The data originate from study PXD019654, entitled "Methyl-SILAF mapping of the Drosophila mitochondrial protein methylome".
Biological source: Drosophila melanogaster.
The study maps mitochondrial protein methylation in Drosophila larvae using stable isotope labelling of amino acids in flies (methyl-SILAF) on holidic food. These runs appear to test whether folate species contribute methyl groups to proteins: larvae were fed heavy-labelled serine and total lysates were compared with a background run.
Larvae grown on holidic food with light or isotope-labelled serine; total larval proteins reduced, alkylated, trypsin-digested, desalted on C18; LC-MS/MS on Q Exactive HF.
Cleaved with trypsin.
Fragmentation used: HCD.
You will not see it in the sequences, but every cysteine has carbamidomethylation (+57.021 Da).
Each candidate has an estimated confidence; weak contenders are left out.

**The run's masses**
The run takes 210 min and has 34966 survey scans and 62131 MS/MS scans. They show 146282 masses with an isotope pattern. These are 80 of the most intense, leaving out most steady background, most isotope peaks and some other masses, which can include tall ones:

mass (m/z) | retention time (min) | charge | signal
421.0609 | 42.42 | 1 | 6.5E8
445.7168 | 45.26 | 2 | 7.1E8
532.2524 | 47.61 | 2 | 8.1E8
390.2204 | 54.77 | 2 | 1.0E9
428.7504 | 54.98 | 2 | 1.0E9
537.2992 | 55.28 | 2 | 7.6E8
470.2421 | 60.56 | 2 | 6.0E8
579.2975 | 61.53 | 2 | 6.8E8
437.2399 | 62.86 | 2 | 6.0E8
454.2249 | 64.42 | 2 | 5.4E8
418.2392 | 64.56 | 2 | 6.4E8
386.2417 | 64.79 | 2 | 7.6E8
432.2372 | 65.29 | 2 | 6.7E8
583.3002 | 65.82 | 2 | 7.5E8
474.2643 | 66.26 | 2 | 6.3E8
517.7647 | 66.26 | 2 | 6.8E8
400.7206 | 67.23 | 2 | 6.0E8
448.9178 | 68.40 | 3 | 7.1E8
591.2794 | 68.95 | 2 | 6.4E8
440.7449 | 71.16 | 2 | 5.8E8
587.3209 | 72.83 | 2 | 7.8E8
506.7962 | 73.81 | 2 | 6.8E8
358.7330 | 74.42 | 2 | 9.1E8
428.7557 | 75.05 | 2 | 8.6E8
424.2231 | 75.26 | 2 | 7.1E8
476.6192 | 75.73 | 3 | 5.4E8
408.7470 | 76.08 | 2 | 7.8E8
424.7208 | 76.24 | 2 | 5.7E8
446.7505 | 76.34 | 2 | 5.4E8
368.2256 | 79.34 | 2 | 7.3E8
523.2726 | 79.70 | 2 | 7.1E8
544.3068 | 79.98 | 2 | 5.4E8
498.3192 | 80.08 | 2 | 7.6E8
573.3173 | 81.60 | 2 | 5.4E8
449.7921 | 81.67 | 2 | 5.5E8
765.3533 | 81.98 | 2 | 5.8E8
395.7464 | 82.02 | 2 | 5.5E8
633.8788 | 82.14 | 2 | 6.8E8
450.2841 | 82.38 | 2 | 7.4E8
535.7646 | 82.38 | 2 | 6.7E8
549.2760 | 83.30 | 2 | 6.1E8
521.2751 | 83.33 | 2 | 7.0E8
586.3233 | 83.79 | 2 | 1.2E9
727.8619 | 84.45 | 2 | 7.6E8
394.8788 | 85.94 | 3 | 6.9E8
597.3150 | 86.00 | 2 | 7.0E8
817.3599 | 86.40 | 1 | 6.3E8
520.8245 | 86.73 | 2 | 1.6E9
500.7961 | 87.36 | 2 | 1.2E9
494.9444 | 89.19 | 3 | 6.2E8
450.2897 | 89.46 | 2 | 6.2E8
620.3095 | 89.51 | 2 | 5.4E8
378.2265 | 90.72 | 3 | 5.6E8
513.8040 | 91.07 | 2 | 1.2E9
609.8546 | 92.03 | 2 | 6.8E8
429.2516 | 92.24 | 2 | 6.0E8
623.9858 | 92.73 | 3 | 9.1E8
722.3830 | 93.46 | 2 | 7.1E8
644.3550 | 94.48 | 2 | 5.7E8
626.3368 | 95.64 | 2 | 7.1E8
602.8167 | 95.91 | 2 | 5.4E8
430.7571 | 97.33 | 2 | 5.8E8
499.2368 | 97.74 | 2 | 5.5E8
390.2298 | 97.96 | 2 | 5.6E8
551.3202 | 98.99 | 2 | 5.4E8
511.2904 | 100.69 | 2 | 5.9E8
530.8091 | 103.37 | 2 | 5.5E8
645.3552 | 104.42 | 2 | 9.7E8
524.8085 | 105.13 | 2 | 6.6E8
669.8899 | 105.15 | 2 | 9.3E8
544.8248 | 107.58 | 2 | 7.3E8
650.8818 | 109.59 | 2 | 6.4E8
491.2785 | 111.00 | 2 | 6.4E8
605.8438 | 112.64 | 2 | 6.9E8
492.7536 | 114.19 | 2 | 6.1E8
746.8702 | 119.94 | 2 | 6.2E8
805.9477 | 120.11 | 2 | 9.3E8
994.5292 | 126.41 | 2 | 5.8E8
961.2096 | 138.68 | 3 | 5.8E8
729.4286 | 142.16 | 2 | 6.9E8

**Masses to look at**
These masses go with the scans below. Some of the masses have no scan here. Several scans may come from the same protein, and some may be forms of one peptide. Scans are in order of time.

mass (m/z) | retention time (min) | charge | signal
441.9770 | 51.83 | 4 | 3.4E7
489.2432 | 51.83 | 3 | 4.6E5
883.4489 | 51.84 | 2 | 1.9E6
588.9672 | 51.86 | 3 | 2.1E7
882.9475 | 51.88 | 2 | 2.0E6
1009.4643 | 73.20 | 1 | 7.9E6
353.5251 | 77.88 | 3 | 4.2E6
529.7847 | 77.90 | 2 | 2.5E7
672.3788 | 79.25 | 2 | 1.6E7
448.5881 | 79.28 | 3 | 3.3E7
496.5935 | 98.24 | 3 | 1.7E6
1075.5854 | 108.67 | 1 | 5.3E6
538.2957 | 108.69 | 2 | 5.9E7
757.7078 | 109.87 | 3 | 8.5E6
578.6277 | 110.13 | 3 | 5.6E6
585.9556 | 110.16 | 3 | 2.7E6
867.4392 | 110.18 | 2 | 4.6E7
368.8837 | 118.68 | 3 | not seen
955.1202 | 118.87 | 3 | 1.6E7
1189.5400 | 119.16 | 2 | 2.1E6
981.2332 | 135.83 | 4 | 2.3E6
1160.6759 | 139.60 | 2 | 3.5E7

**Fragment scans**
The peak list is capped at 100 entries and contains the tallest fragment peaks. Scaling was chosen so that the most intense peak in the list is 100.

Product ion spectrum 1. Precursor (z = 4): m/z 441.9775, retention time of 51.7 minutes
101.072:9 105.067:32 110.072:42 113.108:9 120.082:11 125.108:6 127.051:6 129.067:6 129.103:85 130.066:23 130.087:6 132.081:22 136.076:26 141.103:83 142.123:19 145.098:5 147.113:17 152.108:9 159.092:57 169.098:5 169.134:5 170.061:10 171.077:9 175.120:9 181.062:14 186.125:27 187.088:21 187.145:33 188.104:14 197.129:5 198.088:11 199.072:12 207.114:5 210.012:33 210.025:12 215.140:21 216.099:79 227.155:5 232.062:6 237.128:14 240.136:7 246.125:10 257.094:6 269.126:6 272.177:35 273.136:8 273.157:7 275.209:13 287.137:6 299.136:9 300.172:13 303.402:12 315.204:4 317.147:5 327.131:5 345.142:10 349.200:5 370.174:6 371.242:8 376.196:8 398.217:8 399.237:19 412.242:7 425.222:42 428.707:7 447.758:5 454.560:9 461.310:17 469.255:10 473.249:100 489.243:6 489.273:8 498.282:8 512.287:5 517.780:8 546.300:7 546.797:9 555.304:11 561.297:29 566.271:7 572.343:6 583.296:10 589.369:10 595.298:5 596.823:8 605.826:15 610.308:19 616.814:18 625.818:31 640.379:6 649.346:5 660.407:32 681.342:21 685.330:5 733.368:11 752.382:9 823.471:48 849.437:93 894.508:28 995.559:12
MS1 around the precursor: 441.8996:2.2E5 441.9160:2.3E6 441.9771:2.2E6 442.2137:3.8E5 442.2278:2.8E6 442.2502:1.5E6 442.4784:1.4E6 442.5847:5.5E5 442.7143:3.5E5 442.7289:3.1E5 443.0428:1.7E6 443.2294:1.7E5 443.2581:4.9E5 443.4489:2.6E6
Peak labels: 175.120 y1 +R | 376.196 y3 +NS | 473.249 y4 +P | 237.128 y4 2+ | 610.308 y5 +H | 681.342 y6 +A | 752.382 y7 +A | 849.437 y8 +P | 425.222 y8 2+ | 489.273 y9 2+ +K | 517.780 y10 2+ +G | 561.297 y11 2+ +S | 625.818 y12 2+ +E | 733.368 y14 2+ +SQ | 489.243 y14 3+ | 300.172 b2 +LW | 616.814 y12-H2O 2+ | 272.177 a2 | 240.136 int PAA | 273.157 int SGK | 299.136 int PNS | 327.131 int SQE-H2O | 345.142 int SQE | 101.072 imm(Q) | 110.072 imm(H) | 159.092 imm(W)
Rank 1: LWSQESGKPAAHPNSR
Chance of being right: 0.99

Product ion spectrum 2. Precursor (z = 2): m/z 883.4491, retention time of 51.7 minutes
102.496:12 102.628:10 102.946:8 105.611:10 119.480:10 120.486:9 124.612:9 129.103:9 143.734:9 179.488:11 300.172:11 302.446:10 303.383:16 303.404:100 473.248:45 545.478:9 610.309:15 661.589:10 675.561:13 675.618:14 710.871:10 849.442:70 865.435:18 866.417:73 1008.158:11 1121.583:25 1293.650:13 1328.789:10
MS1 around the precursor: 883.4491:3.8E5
Peak labels: 473.248 y4 | 610.309 y5 +H | 849.442 y8 +PAA | 1121.583 y11 +SGK | 300.172 b2 +LW
Rank 1: LWSQESGKPAAHPNSR isolated at M+1
Chance of being right: 0.90

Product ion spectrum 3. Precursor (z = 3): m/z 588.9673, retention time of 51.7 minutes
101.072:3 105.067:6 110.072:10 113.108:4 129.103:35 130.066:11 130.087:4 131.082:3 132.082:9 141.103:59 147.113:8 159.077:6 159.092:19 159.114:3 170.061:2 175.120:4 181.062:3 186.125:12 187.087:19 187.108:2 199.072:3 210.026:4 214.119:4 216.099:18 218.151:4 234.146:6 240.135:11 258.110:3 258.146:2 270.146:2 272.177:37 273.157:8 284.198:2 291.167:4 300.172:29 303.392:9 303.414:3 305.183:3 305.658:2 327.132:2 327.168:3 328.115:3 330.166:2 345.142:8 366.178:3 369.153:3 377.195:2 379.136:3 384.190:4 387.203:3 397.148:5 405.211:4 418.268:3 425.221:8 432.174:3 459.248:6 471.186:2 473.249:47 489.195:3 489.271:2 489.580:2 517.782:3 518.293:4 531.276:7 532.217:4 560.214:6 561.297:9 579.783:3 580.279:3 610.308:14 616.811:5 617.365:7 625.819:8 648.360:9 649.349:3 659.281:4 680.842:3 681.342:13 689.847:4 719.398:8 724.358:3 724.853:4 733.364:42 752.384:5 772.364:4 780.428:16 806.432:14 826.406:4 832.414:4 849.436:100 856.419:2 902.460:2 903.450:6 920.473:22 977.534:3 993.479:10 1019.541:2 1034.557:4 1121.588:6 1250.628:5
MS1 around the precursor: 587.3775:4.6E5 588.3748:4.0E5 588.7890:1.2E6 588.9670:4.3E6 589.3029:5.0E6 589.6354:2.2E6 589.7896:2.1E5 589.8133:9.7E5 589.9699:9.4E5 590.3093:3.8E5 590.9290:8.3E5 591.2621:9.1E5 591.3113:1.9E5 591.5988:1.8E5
Same neutral mass as scan 1, in a different charge state and at about the same time. Recurring here: scan 1's y7, y8, y8 2+, y9 2+, y10 2+, y11 2+, y12 2+ and y14 2+.
Peak labels: 175.120 y1 +R | 473.249 y4 +PNS | 610.308 y5 +H | 305.658 y5 2+ | 681.342 y6 +A | 752.384 y7 +A | 849.436 y8 +P | 425.221 y8 2+ | 977.534 y9 +K | 489.271 y9 2+ | 1034.557 y10 +G | 517.782 y10 2+ | 1121.588 y11 +S | 561.297 y11 2+ | 1250.628 y12 +E | 625.819 y12 2+ | 689.847 y13 2+ +Q | 733.364 y14 2+ +S | 826.406 y15 2+ +W | 300.172 b2 +LW | 387.203 b3 +S | 832.414 y8-NH3 | 616.811 y12-H2O 2+ | 680.842 y13-H2O 2+ | 724.358 y14-H2O 2+ | 724.853 y14-NH3 2+ | 272.177 a2 | 186.125 int GK | 216.099 int SQ | 240.135 int PAA | 258.110 int QE | 273.157 int SGK | 327.132 int SQE-H2O | 345.142 int SQE | 377.195 int PAAH | 432.174 int SQES | 101.072 imm(Q) | 110.072 imm(H) | 159.092 imm(W)
Rank 1: LWSQESGKPAAHPNSR
Chance of being right: 0.99
Likely co-fragmented peptide: DGSHYVINGSK (2+), giving 147.113 y1 | 234.146 y2 | 291.167 y3 | 397.148 b4 | 405.211 y4 | 518.293 y5 | 560.214 b5 | 617.365 y6 | 659.281 b6 | 772.364 b7 | 780.428 y7

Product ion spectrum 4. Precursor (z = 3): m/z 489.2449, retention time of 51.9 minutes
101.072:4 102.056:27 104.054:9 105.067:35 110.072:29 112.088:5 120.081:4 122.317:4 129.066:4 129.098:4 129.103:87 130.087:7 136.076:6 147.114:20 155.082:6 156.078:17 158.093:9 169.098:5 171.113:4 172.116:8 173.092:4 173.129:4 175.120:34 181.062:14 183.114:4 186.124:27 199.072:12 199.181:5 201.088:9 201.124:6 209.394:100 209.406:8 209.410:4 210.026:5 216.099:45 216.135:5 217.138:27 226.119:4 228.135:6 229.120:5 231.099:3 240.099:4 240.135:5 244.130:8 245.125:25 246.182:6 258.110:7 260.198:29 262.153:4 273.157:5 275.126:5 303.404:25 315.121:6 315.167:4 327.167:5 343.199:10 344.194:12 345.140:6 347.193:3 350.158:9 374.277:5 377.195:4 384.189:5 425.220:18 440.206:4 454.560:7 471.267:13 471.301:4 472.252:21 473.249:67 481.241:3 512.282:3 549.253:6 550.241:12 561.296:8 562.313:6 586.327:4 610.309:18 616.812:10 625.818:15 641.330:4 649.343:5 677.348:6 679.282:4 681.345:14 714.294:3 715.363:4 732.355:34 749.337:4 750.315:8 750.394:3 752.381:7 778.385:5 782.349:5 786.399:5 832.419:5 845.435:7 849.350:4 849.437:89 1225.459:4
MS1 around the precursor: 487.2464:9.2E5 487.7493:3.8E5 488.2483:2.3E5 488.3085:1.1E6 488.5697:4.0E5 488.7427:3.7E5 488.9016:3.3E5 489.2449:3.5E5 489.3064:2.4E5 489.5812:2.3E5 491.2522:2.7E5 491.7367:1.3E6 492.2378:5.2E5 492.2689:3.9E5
Against scan 3, the neutral mass is about 299.17 Da lighter. The two peak together, so the shorter may have broken off the longer in the ion source. Recurring here: that scan's y4, y5, y6, y7, y8, y8 2+, y11 2+ and y12 2+.
Peak labels: 175.120 y1 +R | 262.153 y2 +S | 473.249 y4 +PN | 610.309 y5 +H | 681.345 y6 +A | 752.381 y7 +A | 849.437 y8 +P | 425.220 y8 2+ | 561.296 y11 2+ +SGK | 625.818 y12 2+ +E | 216.099 b2 +SQ | 345.140 b3 +E | 158.093 y1-NH3 | 245.125 y2-NH3 | 616.812 y12-H2O 2+ | 199.072 b2-NH3 | 384.189 b8-H2O 2+ | 240.135 int PAA | 273.157 int SGK | 377.195 int PAAH | 101.072 imm(Q) | 102.056 imm(E) | 110.072 imm(H) | 112.088 imm(R-NH3)
Rank 1: SQESGKPAAHPNSR
Chance of being right: 0.99

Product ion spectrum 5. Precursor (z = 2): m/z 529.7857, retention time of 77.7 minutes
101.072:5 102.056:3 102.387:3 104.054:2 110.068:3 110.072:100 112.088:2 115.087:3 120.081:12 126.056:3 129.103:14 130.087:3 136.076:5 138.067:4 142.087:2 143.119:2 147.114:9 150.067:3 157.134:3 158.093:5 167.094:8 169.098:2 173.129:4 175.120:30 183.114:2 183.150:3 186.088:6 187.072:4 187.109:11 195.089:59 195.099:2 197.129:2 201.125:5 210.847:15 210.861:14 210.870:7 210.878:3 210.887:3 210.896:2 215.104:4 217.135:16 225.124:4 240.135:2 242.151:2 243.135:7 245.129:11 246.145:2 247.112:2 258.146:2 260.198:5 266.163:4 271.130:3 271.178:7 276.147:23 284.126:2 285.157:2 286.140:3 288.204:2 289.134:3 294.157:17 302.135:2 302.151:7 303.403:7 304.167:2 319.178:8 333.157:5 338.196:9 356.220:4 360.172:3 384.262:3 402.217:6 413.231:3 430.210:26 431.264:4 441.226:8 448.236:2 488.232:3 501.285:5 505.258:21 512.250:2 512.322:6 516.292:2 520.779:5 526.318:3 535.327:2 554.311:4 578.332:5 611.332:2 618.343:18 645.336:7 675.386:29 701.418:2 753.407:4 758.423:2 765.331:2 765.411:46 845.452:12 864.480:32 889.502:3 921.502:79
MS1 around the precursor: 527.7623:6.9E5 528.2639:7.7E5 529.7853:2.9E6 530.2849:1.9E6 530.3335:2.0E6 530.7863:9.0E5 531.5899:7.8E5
Peak labels: 175.120 y1 +R | 448.236 y4 +AAM | 505.258 y5 +G | 618.343 y6 +I | 765.411 y7 +F | 864.480 y8 +V | 921.502 y9 +G | 195.089 b2 +HG | 294.157 b3 +V | 441.226 b4 +F | 554.311 b5 +I | 611.332 b6 +G | 753.407 b8 +AA | 158.093 y1-NH3 | 289.134 y2-NH3 | 360.172 y3-NH3 | 488.232 y5-NH3 | 276.147 b3-H2O | 167.094 a2 | 266.163 a3 | 413.231 a4 | 526.318 a5 | 520.779 precursor-H2O 2+ | 242.151 int IGA | 304.167 int GVF | 104.054 imm(M) | 110.072 imm(H) | 112.088 imm(R-NH3) | 120.081 imm(F)
Rank 1: HGVFIGAAMR
Chance of being right: 0.99
Likely co-fragmented peptide: DVSLENINR (2+), giving 215.104 b2 | 302.135 b3 | 516.292 y4 | 645.336 y5 | 758.423 y6 | 845.452 y7

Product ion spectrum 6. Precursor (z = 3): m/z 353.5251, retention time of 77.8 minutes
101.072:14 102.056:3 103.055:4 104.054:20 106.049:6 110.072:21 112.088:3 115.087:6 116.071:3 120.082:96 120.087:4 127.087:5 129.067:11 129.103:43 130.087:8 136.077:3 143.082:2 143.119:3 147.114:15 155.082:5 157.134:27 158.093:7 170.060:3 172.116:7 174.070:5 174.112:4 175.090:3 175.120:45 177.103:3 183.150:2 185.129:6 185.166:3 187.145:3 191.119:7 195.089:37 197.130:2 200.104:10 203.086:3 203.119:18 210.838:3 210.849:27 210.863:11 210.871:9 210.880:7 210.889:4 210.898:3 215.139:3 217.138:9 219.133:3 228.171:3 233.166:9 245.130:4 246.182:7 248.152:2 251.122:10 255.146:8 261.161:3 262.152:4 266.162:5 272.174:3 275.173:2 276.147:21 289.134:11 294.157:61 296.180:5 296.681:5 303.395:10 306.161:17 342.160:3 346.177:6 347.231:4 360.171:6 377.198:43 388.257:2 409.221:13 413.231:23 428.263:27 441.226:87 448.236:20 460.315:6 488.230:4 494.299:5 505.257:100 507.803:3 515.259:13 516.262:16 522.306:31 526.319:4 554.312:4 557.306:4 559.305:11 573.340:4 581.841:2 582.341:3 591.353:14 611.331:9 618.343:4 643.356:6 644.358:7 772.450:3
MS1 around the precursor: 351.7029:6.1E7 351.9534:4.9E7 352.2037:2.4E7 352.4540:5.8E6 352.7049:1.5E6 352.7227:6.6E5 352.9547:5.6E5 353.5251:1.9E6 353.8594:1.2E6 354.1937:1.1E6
The same neutral mass as scan 5, in a different charge state and at about the same time. Shared peaks include scan 5's b3, b4, b5, b6, y1, y4, y5 and y6.
Peak labels: 175.120 y1 +R | 306.161 y2 +M | 377.198 y3 +A | 448.236 y4 +A | 505.257 y5 +G | 618.343 y6 +I | 195.089 b2 +HG | 294.157 b3 +V | 441.226 b4 +F | 554.312 b5 +I | 611.331 b6 +G | 158.093 y1-NH3 | 289.134 y2-NH3 | 360.171 y3-NH3 | 488.230 y5-NH3 | 276.147 b3-H2O | 266.162 a3 | 413.231 a4 | 526.319 a5 | 101.072 int GA-CO | 115.087 int AA-CO | 129.067 int GA | 143.082 int AA | 175.090 int AM-CO | 200.104 int GAA | 203.086 int AM | 233.166 int FI-CO | 261.161 int FI | 104.054 imm(M) | 110.072 imm(H) | 112.088 imm(R-NH3) | 120.082 imm(F)
Rank 1: HGVFIGAAMR
Chance of being right: 0.99

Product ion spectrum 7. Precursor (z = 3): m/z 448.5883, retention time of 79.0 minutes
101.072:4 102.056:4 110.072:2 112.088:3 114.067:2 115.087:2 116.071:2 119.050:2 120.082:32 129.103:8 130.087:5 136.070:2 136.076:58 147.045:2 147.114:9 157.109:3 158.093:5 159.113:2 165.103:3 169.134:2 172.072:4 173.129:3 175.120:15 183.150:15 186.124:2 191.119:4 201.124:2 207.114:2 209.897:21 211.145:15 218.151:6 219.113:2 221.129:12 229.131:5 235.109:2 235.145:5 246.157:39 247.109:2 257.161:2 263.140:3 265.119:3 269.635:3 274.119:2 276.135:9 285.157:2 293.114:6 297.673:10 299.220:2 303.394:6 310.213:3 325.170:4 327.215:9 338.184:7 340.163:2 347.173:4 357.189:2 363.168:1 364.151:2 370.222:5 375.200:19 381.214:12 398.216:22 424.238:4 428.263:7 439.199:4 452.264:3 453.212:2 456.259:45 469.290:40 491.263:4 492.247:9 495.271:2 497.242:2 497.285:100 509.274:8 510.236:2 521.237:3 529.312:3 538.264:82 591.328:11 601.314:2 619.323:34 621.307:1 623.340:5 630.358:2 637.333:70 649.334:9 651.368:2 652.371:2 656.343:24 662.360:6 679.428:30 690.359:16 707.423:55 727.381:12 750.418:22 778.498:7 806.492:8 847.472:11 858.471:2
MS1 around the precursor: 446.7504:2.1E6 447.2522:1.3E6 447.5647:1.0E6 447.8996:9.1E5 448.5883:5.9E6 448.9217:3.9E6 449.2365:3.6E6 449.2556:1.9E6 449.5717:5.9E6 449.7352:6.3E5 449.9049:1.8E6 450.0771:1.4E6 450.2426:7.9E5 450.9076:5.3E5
Peak labels: 175.120 y1 +R | 246.157 y2 +A | 375.200 y3 +E | 538.264 y4 +Y | 269.635 y4 2+ | 637.333 y5 +V | 750.418 y6 +L | 847.472 y7 +P | 424.238 y7 2+ | 398.216 b4 | 497.285 b5 +V | 297.673 b6 2+ +P | 707.423 b7 +L | 806.492 b8 +V | 157.109 y1-H2O | 158.093 y1-NH3 | 229.131 y2-NH3 | 357.189 y3-H2O | 521.237 y4-NH3 | 619.323 y5-H2O | 370.222 a4 | 469.290 a5 | 679.428 a7 | 778.498 a8 | 183.150 int PL-CO | 211.145 int PL | 235.145 int VY-CO | 263.140 int VY | 265.119 int YE-CO | 293.114 int YE | 310.213 int VPL | 364.151 int YEA | 102.056 imm(E) | 112.088 imm(R-NH3) | 136.076 imm(Y)
Rank 1: RPSGVPLVYEAR
Chance of being right: 0.99

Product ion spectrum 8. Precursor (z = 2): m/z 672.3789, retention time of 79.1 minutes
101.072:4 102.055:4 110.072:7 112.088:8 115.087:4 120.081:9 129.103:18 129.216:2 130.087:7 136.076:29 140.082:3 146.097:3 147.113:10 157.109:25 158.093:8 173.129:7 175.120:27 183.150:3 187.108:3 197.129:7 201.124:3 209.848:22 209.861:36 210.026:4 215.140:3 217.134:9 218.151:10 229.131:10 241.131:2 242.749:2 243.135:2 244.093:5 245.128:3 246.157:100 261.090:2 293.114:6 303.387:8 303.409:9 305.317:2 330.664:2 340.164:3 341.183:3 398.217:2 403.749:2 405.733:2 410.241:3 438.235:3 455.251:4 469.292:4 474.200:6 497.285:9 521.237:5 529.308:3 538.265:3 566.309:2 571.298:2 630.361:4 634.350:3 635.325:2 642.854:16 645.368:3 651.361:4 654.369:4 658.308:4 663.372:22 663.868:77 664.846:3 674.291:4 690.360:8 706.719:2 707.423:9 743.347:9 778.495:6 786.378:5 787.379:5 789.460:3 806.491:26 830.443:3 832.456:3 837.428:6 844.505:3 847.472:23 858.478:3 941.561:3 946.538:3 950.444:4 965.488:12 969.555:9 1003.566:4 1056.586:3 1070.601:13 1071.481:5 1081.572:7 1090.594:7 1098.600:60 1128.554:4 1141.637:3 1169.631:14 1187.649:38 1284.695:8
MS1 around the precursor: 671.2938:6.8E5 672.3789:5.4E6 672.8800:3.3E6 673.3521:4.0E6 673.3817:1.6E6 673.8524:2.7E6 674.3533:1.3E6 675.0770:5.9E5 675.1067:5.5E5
Same neutral mass as scan 7, at another charge and at about the same time. Recurring here: that scan's b4, b5, b7, b8, y1, y2, y4 and y7.
Peak labels: 175.120 y1 +R | 246.157 y2 +A | 538.265 y4 +YE | 847.472 y7 +PLV | 946.538 y8 +V | 1003.566 y9 +G | 1090.594 y10 +S | 1187.649 y11 +P | 398.217 b4 | 497.285 b5 +V | 707.423 b7 +PL | 806.491 b8 +V | 403.749 b8 2+ | 969.555 b9 +Y | 1098.600 b10 +E | 1169.631 b11 +A | 157.109 y1-H2O | 158.093 y1-NH3 | 229.131 y2-NH3 | 521.237 y4-NH3 | 830.443 y7-NH3 | 789.460 b8-NH3 | 1081.572 b10-NH3 | 469.292 a5 | 778.495 a8 | 941.561 a9 | 1070.601 a10 | 1141.637 a11 | 663.372 precursor-H2O 2+ | 663.868 precursor-NH3 2+ | 197.129 int VP | 293.114 int YE | 341.183 int PSGV | 438.235 int PSGVP | 102.055 imm(E) | 112.088 imm(R-NH3) | 136.076 imm(Y)
Rank 1: RPSGVPLVYEAR
Chance of being right: 0.99

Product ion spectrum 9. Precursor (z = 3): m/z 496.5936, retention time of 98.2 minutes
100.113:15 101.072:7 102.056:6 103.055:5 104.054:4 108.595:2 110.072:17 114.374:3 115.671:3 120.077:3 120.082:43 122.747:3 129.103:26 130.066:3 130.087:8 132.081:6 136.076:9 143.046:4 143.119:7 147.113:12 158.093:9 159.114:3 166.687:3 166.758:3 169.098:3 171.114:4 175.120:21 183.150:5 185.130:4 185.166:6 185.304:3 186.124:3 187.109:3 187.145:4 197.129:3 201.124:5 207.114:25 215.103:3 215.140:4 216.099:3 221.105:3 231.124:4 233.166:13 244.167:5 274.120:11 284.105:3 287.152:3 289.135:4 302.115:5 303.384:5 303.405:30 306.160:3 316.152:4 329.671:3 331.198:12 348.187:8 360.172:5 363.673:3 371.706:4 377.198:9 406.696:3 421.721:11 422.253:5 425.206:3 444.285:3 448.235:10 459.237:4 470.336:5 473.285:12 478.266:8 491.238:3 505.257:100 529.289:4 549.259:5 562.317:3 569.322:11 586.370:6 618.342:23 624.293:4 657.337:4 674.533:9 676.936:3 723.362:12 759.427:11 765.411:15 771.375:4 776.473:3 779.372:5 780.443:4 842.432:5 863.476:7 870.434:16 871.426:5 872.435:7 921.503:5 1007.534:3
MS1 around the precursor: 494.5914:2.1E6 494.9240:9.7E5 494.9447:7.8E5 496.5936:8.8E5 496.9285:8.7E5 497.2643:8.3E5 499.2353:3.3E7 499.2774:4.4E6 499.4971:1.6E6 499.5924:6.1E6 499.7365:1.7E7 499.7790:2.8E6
Relative to scan 5, the neutral mass is about 429.20 Da heavier. Recurring here: scan 5's y1, y4, y5, y6, y7 and y9. Moved by the same mass: that scan's b2 to 624.293 (b5 here), b3 to 723.362 (b6 here), b4 to 870.434 (b7 here).
Peak labels: 175.120 y1 +R | 306.160 y2 +M | 377.198 y3 +A | 448.235 y4 +A | 505.257 y5 +G | 618.342 y6 +I | 765.411 y7 +F | 921.503 y9 +GV | 302.115 b2 +DW | 624.293 b5 +KHG | 723.362 b6 +V | 870.434 b7 +F | 657.337 b12 2+ | 158.093 y1-NH3 | 289.135 y2-NH3 | 360.172 y3-NH3 | 284.105 b2-H2O | 549.259 b4-H2O | 274.120 a2 | 842.432 a7 | 143.119 int IG-CO | 171.114 int IG | 422.253 int KHGV | 104.054 imm(M) | 110.072 imm(H) | 120.082 imm(F)
Rank 1: DWKHGVFIGAAMR
Chance of being right: 0.99

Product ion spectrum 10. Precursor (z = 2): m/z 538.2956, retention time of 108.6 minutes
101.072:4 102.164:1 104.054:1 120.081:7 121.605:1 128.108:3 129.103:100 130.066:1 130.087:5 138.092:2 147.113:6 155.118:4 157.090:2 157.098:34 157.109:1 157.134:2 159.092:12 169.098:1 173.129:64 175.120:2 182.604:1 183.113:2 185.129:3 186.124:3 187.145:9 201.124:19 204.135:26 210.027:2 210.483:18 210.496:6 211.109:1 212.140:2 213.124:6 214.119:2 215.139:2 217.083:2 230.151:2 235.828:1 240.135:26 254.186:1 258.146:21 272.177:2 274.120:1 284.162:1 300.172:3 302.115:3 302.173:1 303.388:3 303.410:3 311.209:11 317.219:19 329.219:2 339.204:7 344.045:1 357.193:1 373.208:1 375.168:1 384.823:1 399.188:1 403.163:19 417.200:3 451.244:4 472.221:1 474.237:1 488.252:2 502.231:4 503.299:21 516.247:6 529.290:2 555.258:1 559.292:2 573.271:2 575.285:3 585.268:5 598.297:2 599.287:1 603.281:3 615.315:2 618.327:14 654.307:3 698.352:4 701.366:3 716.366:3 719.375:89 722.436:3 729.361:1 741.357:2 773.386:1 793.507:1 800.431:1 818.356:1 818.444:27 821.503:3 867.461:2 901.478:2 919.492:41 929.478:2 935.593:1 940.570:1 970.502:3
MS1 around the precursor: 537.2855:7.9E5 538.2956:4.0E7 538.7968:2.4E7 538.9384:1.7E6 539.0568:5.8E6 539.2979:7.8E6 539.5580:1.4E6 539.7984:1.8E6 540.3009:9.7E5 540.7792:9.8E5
Peak labels: 147.113 y1 +K | 204.135 y2 +G | 317.219 y3 +L | 503.299 y4 +W | 618.327 y5 +D | 719.375 y6 +T | 818.444 y7 +V | 919.492 y8 +T | 157.098 b2 +GV | 258.146 b3 +T | 929.478 b9 | 130.087 y1-NH3 | 186.124 y2-H2O | 701.366 y6-H2O | 800.431 y7-H2O | 901.478 y8-H2O | 451.244 y8-H2O 2+ | 240.135 b3-H2O | 339.204 b4-H2O | 741.357 b7-H2O | 129.103 a2 | 230.151 a3 | 529.290 precursor-H2O 2+ | 173.129 int VT-CO | 183.113 int VT-H2O | 201.124 int VT | 217.083 int TD | 272.177 int WL-CO | 274.120 int DW-CO | 284.162 int TVT-H2O | 300.172 int WL | 302.115 int DW | 302.173 int TVT | 357.193 int WLG | 403.163 int TDW | 417.200 int TVTD | 472.221 int DWLG | 502.231 int VTDW | 516.247 int TDWL | 159.092 imm(W)
Rank 1: GVTVTDWLGK
Chance of being right: 0.99

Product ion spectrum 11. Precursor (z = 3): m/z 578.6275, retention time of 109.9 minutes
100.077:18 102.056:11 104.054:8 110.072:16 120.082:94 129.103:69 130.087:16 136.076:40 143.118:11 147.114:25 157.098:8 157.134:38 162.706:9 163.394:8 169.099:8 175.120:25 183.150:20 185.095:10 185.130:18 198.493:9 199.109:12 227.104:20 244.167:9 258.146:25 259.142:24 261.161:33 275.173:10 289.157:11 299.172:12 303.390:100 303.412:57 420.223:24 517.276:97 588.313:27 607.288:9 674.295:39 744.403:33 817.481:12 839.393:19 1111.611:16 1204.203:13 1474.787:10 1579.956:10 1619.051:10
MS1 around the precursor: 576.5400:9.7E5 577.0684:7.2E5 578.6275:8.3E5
Peak labels: 175.120 y1 +R | 420.223 y4 +GTS | 517.276 y5 +P | 259.142 y5 2+ | 588.313 y6 +A | 744.403 y8 +GV | 185.130 b2 +AI | 299.172 b3 +N | 157.134 a2 | 102.056 imm(E) | 120.082 imm(F)
Rank 1: AINPENGFFGVAPGTSR
Chance of being right: 0.90

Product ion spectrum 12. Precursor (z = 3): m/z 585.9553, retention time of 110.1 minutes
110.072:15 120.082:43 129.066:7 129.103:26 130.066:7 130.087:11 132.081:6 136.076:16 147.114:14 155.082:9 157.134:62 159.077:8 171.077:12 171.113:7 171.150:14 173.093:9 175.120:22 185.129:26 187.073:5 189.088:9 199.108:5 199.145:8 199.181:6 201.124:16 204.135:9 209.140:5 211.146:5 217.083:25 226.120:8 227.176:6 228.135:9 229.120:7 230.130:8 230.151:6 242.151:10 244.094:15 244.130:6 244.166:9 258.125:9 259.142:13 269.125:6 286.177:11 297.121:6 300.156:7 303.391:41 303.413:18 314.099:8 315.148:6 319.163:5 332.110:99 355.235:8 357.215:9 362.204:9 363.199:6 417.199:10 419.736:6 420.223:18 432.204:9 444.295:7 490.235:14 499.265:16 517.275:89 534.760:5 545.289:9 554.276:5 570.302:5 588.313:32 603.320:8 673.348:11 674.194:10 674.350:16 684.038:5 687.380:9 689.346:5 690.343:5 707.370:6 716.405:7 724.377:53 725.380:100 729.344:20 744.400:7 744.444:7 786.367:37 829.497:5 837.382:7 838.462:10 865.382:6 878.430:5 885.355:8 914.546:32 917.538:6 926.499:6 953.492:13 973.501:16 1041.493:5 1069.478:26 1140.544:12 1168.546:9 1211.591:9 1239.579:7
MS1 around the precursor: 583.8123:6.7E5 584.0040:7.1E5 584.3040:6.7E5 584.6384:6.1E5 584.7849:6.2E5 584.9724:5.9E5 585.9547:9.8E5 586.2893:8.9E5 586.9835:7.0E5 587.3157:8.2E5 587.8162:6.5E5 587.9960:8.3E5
Compared with scan 11, the neutral mass is about 21.98 Da heavier. The peaks in common include scan 11's b2, y1, y4, y5, y5 2+, y6 and y8.
Peak labels: 175.120 y1 +R | 363.199 y3 +TS | 420.223 y4 +G | 517.275 y5 +P | 259.142 y5 2+ | 588.313 y6 +A | 687.380 y7 +V | 744.400 y8 +G | 729.344 y14 2+ | 786.367 y15 2+ +N | 185.129 b2 +AI | 865.382 b8 | 1069.478 b10 +FG | 1168.546 b11 +V | 1239.579 b12 +A | 499.265 y5-H2O | 570.302 y6-H2O | 157.134 a2 | 1140.544 a11 | 1211.591 a12 | 878.430 precursor 2+ | 226.120 int APG | 228.135 int GVA | 120.082 imm(F)
Rank 1: AINPENGFFGVAPGTSR + a sodium ion in place of a proton (+21.982 Da) (site open)
Chance of being right: 0.90

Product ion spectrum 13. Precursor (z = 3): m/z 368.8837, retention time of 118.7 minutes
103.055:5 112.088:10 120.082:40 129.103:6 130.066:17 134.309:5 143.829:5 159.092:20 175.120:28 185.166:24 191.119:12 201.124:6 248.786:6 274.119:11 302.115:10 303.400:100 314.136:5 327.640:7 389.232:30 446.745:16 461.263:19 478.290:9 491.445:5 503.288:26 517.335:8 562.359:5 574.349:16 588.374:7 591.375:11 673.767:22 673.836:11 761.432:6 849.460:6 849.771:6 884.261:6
Peak labels: 175.120 y1 +R | 478.290 y3 +FR | 591.375 y4 +I | 389.232 y5 2+ +W | 446.745 y6 2+ +D | 503.288 y7 2+ +L | 461.263 y3-NH3 | 574.349 y4-NH3 | 185.166 a2 | 274.119 int DW-CO | 302.115 int DW | 112.088 imm(R-NH3) | 120.082 imm(F) | 159.092 imm(W)
Rank 1: VLDWIFRR
Chance of being right: 0.99

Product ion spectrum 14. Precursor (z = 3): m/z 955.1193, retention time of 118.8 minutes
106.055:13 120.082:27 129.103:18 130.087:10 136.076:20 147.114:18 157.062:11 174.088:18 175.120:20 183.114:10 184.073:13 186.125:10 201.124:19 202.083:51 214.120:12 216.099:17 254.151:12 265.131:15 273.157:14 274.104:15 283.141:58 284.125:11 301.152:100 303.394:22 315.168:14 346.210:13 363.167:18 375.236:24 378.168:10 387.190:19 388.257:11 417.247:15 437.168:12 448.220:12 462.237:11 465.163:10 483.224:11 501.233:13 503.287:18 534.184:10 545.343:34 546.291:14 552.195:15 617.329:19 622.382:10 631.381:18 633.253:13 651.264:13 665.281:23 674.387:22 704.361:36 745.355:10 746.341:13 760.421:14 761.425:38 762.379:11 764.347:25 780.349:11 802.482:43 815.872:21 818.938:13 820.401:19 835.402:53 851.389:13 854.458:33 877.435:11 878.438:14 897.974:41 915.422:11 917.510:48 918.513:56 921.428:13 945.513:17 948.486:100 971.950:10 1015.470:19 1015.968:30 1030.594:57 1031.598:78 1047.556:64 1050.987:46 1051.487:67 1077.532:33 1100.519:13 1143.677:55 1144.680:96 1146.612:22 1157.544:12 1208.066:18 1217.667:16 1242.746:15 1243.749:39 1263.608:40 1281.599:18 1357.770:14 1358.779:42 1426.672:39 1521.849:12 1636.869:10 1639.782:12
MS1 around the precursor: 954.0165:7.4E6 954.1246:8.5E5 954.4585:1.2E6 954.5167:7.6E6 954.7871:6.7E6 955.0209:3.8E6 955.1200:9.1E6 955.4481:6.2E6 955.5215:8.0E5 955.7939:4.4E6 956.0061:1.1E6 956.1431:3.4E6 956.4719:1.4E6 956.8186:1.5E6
Peak labels: 147.114 y1 +K | 388.257 y3 +QL | 503.287 y4 +D | 631.381 y5 +K | 760.421 y6 +E | 948.486 y8 +GM | 1077.532 y9 +E | 1263.608 y10 +W | 1426.672 y11 +Y | 1639.782 y14 +GGV | 820.401 y14 2+ | 921.428 y16 2+ +SD | 971.950 y17 2+ +T | 1015.470 y18 2+ +S | 1050.987 y19 2+ +A | 1100.519 y20 2+ +V | 1157.544 y21 2+ +N | 1208.066 y22 2+ +T | 1281.599 y23 2+ +F | 202.083 b2 +NS | 301.152 b3 +V | 448.220 b4 +F | 762.379 b7 +TNV | 129.103 y1-H2O | 130.087 y1-NH3 | 184.073 b2-H2O | 283.141 b3-H2O | 284.125 b3-NH3 | 745.355 b7-NH3 | 174.088 a2 | 273.157 a3 | 214.120 int GGV | 315.168 int TNV | 363.167 int FTN | 462.237 int VFTN | 501.233 int EKDQ | 120.082 imm(F) | 136.076 imm(Y) | 761.425 y6 iso1 | 1015.968 y18 2+ iso1 | 1051.487 y19 2+ iso1
Rank 1: NSVFTNVASTSDGGVYWEGMEKDQLK isolated at M+1
Chance of being right: 0.99

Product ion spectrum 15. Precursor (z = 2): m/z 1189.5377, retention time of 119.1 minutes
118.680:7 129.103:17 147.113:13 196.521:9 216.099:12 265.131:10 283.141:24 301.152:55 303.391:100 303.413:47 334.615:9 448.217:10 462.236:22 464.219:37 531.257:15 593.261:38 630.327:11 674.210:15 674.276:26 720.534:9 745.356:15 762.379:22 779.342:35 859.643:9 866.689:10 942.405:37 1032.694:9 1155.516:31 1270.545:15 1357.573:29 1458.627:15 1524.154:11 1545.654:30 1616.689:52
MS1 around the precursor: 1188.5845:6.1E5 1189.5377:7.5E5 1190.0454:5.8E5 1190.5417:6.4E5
Peak labels: 147.113 y1 +K | 464.219 y4 +GME | 593.261 y5 +E | 779.342 y6 +W | 942.405 y7 +Y | 1155.516 y10 +GGV | 1270.545 y11 +D | 1357.573 y12 +S | 1458.627 y13 +T | 1545.654 y14 +S | 1616.689 y15 +A | 301.152 b3 +NSV | 448.217 b4 +F | 762.379 b7 +TNV | 129.103 y1-H2O | 283.141 b3-H2O | 531.257 b5-H2O | 745.356 b7-NH3 | 216.099 int TN | 462.236 int VFTN
Rank 1: NSVFTNVASTSDGGVYWEGMEK
Chance of being right: 0.99

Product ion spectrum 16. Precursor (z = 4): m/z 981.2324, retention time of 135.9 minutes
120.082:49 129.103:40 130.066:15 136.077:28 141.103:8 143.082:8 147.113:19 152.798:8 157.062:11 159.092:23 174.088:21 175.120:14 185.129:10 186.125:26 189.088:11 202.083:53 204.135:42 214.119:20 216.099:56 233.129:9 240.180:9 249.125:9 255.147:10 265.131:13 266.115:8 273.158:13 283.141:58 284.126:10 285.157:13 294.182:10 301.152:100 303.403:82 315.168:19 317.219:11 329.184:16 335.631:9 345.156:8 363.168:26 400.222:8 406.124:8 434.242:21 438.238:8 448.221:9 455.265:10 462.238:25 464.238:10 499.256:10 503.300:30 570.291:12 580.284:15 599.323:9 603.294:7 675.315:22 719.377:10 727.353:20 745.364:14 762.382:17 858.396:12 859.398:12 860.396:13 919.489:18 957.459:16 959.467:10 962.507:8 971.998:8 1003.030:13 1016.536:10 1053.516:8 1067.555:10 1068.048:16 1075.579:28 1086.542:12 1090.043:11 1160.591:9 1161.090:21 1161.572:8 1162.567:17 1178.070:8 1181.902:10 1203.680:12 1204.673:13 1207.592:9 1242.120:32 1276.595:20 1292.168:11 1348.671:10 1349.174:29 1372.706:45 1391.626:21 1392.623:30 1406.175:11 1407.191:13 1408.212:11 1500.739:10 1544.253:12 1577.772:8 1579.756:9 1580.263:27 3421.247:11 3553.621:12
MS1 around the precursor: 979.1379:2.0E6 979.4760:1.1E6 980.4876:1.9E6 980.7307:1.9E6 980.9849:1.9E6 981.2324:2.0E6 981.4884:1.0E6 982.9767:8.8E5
Peak labels: 147.113 y1 +K | 204.135 y2 +G | 317.219 y3 +L | 503.300 y4 +W | 719.377 y6 +TD | 919.489 y8 +TV | 1075.579 y10 +GV | 1203.680 y11 +K | 1003.030 y18 2+ | 1067.555 y19 2+ +E | 1160.591 y20 2+ +W | 1242.120 y21 2+ +Y | 1348.671 y24 2+ +GGV | 202.083 b2 +NS | 301.152 b3 +V | 448.221 b4 +F | 762.382 b7 +TNV | 129.103 y1-H2O | 186.125 y2-H2O | 283.141 b3-H2O | 284.126 b3-NH3 | 174.088 a2 | 273.158 a3 | 214.119 int GGV | 285.157 int NVA | 315.168 int TNV | 345.156 int FTN-H2O | 363.168 int FTN | 462.238 int VFTN | 120.082 imm(F) | 136.077 imm(Y) | 159.092 imm(W) | 1068.048 y19 2+ iso1 | 1161.090 y20 2+ iso1 | 1204.673 y11 iso1 | 1349.174 y24 2+ iso1
Rank 1: NSVFTNVASTSDGGVYWEGMEKDQLKGVTVTDWLGK isolated at M+3
Chance of being right: 0.98

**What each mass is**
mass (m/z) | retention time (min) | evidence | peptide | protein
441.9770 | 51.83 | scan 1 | LWSQESGKPAAHPNSR | Pepck2
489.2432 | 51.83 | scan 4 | SQESGKPAAHPNSR | Pepck2
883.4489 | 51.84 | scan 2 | LWSQESGKPAAHPNSR isolated at M+1 | Pepck2
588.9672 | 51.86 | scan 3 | LWSQESGKPAAHPNSR | Pepck2
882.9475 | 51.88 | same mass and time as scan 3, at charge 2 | LWSQESGKPAAHPNSR | Pepck2
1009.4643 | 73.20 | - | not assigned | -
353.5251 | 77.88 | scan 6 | HGVFIGAAMR | Pepck2
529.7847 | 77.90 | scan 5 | HGVFIGAAMR | Pepck2
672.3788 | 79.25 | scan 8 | RPSGVPLVYEAR | Pepck2
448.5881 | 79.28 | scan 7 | RPSGVPLVYEAR | Pepck2
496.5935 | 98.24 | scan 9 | DWKHGVFIGAAMR | Pepck2
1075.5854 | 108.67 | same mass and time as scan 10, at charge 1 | GVTVTDWLGK | Pepck2
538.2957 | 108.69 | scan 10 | GVTVTDWLGK | Pepck2
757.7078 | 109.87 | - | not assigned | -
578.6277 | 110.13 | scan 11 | AINPENGFFGVAPGTSR | Pepck2
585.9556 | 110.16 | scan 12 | AINPENGFFGVAPGTSR + a sodium ion in place of a proton (+21.982 Da) (site open) | Pepck2
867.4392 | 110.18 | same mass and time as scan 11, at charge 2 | AINPENGFFGVAPGTSR | Pepck2
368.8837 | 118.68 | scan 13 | VLDWIFRR | Pepck2
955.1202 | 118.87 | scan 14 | NSVFTNVASTSDGGVYWEGMEKDQLK isolated at M+1 | Pepck2
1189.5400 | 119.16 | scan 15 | NSVFTNVASTSDGGVYWEGMEK | Pepck2
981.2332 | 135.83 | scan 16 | NSVFTNVASTSDGGVYWEGMEKDQLKGVTVTDWLGK isolated at M+3 | Pepck2
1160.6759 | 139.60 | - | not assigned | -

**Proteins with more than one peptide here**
- Scans 1, 2, 3, 4, 5, 6, 7, 8, 9, 10, 11, 12, 13, 14, 15 and 16: 11 peptides of Phosphoenolpyruvate carboxykinase [GTP] (Pepck2, Q7JXB5). These scans cover residues 343-359, 372-423, 455-479 and 552-559 of its 638 residues.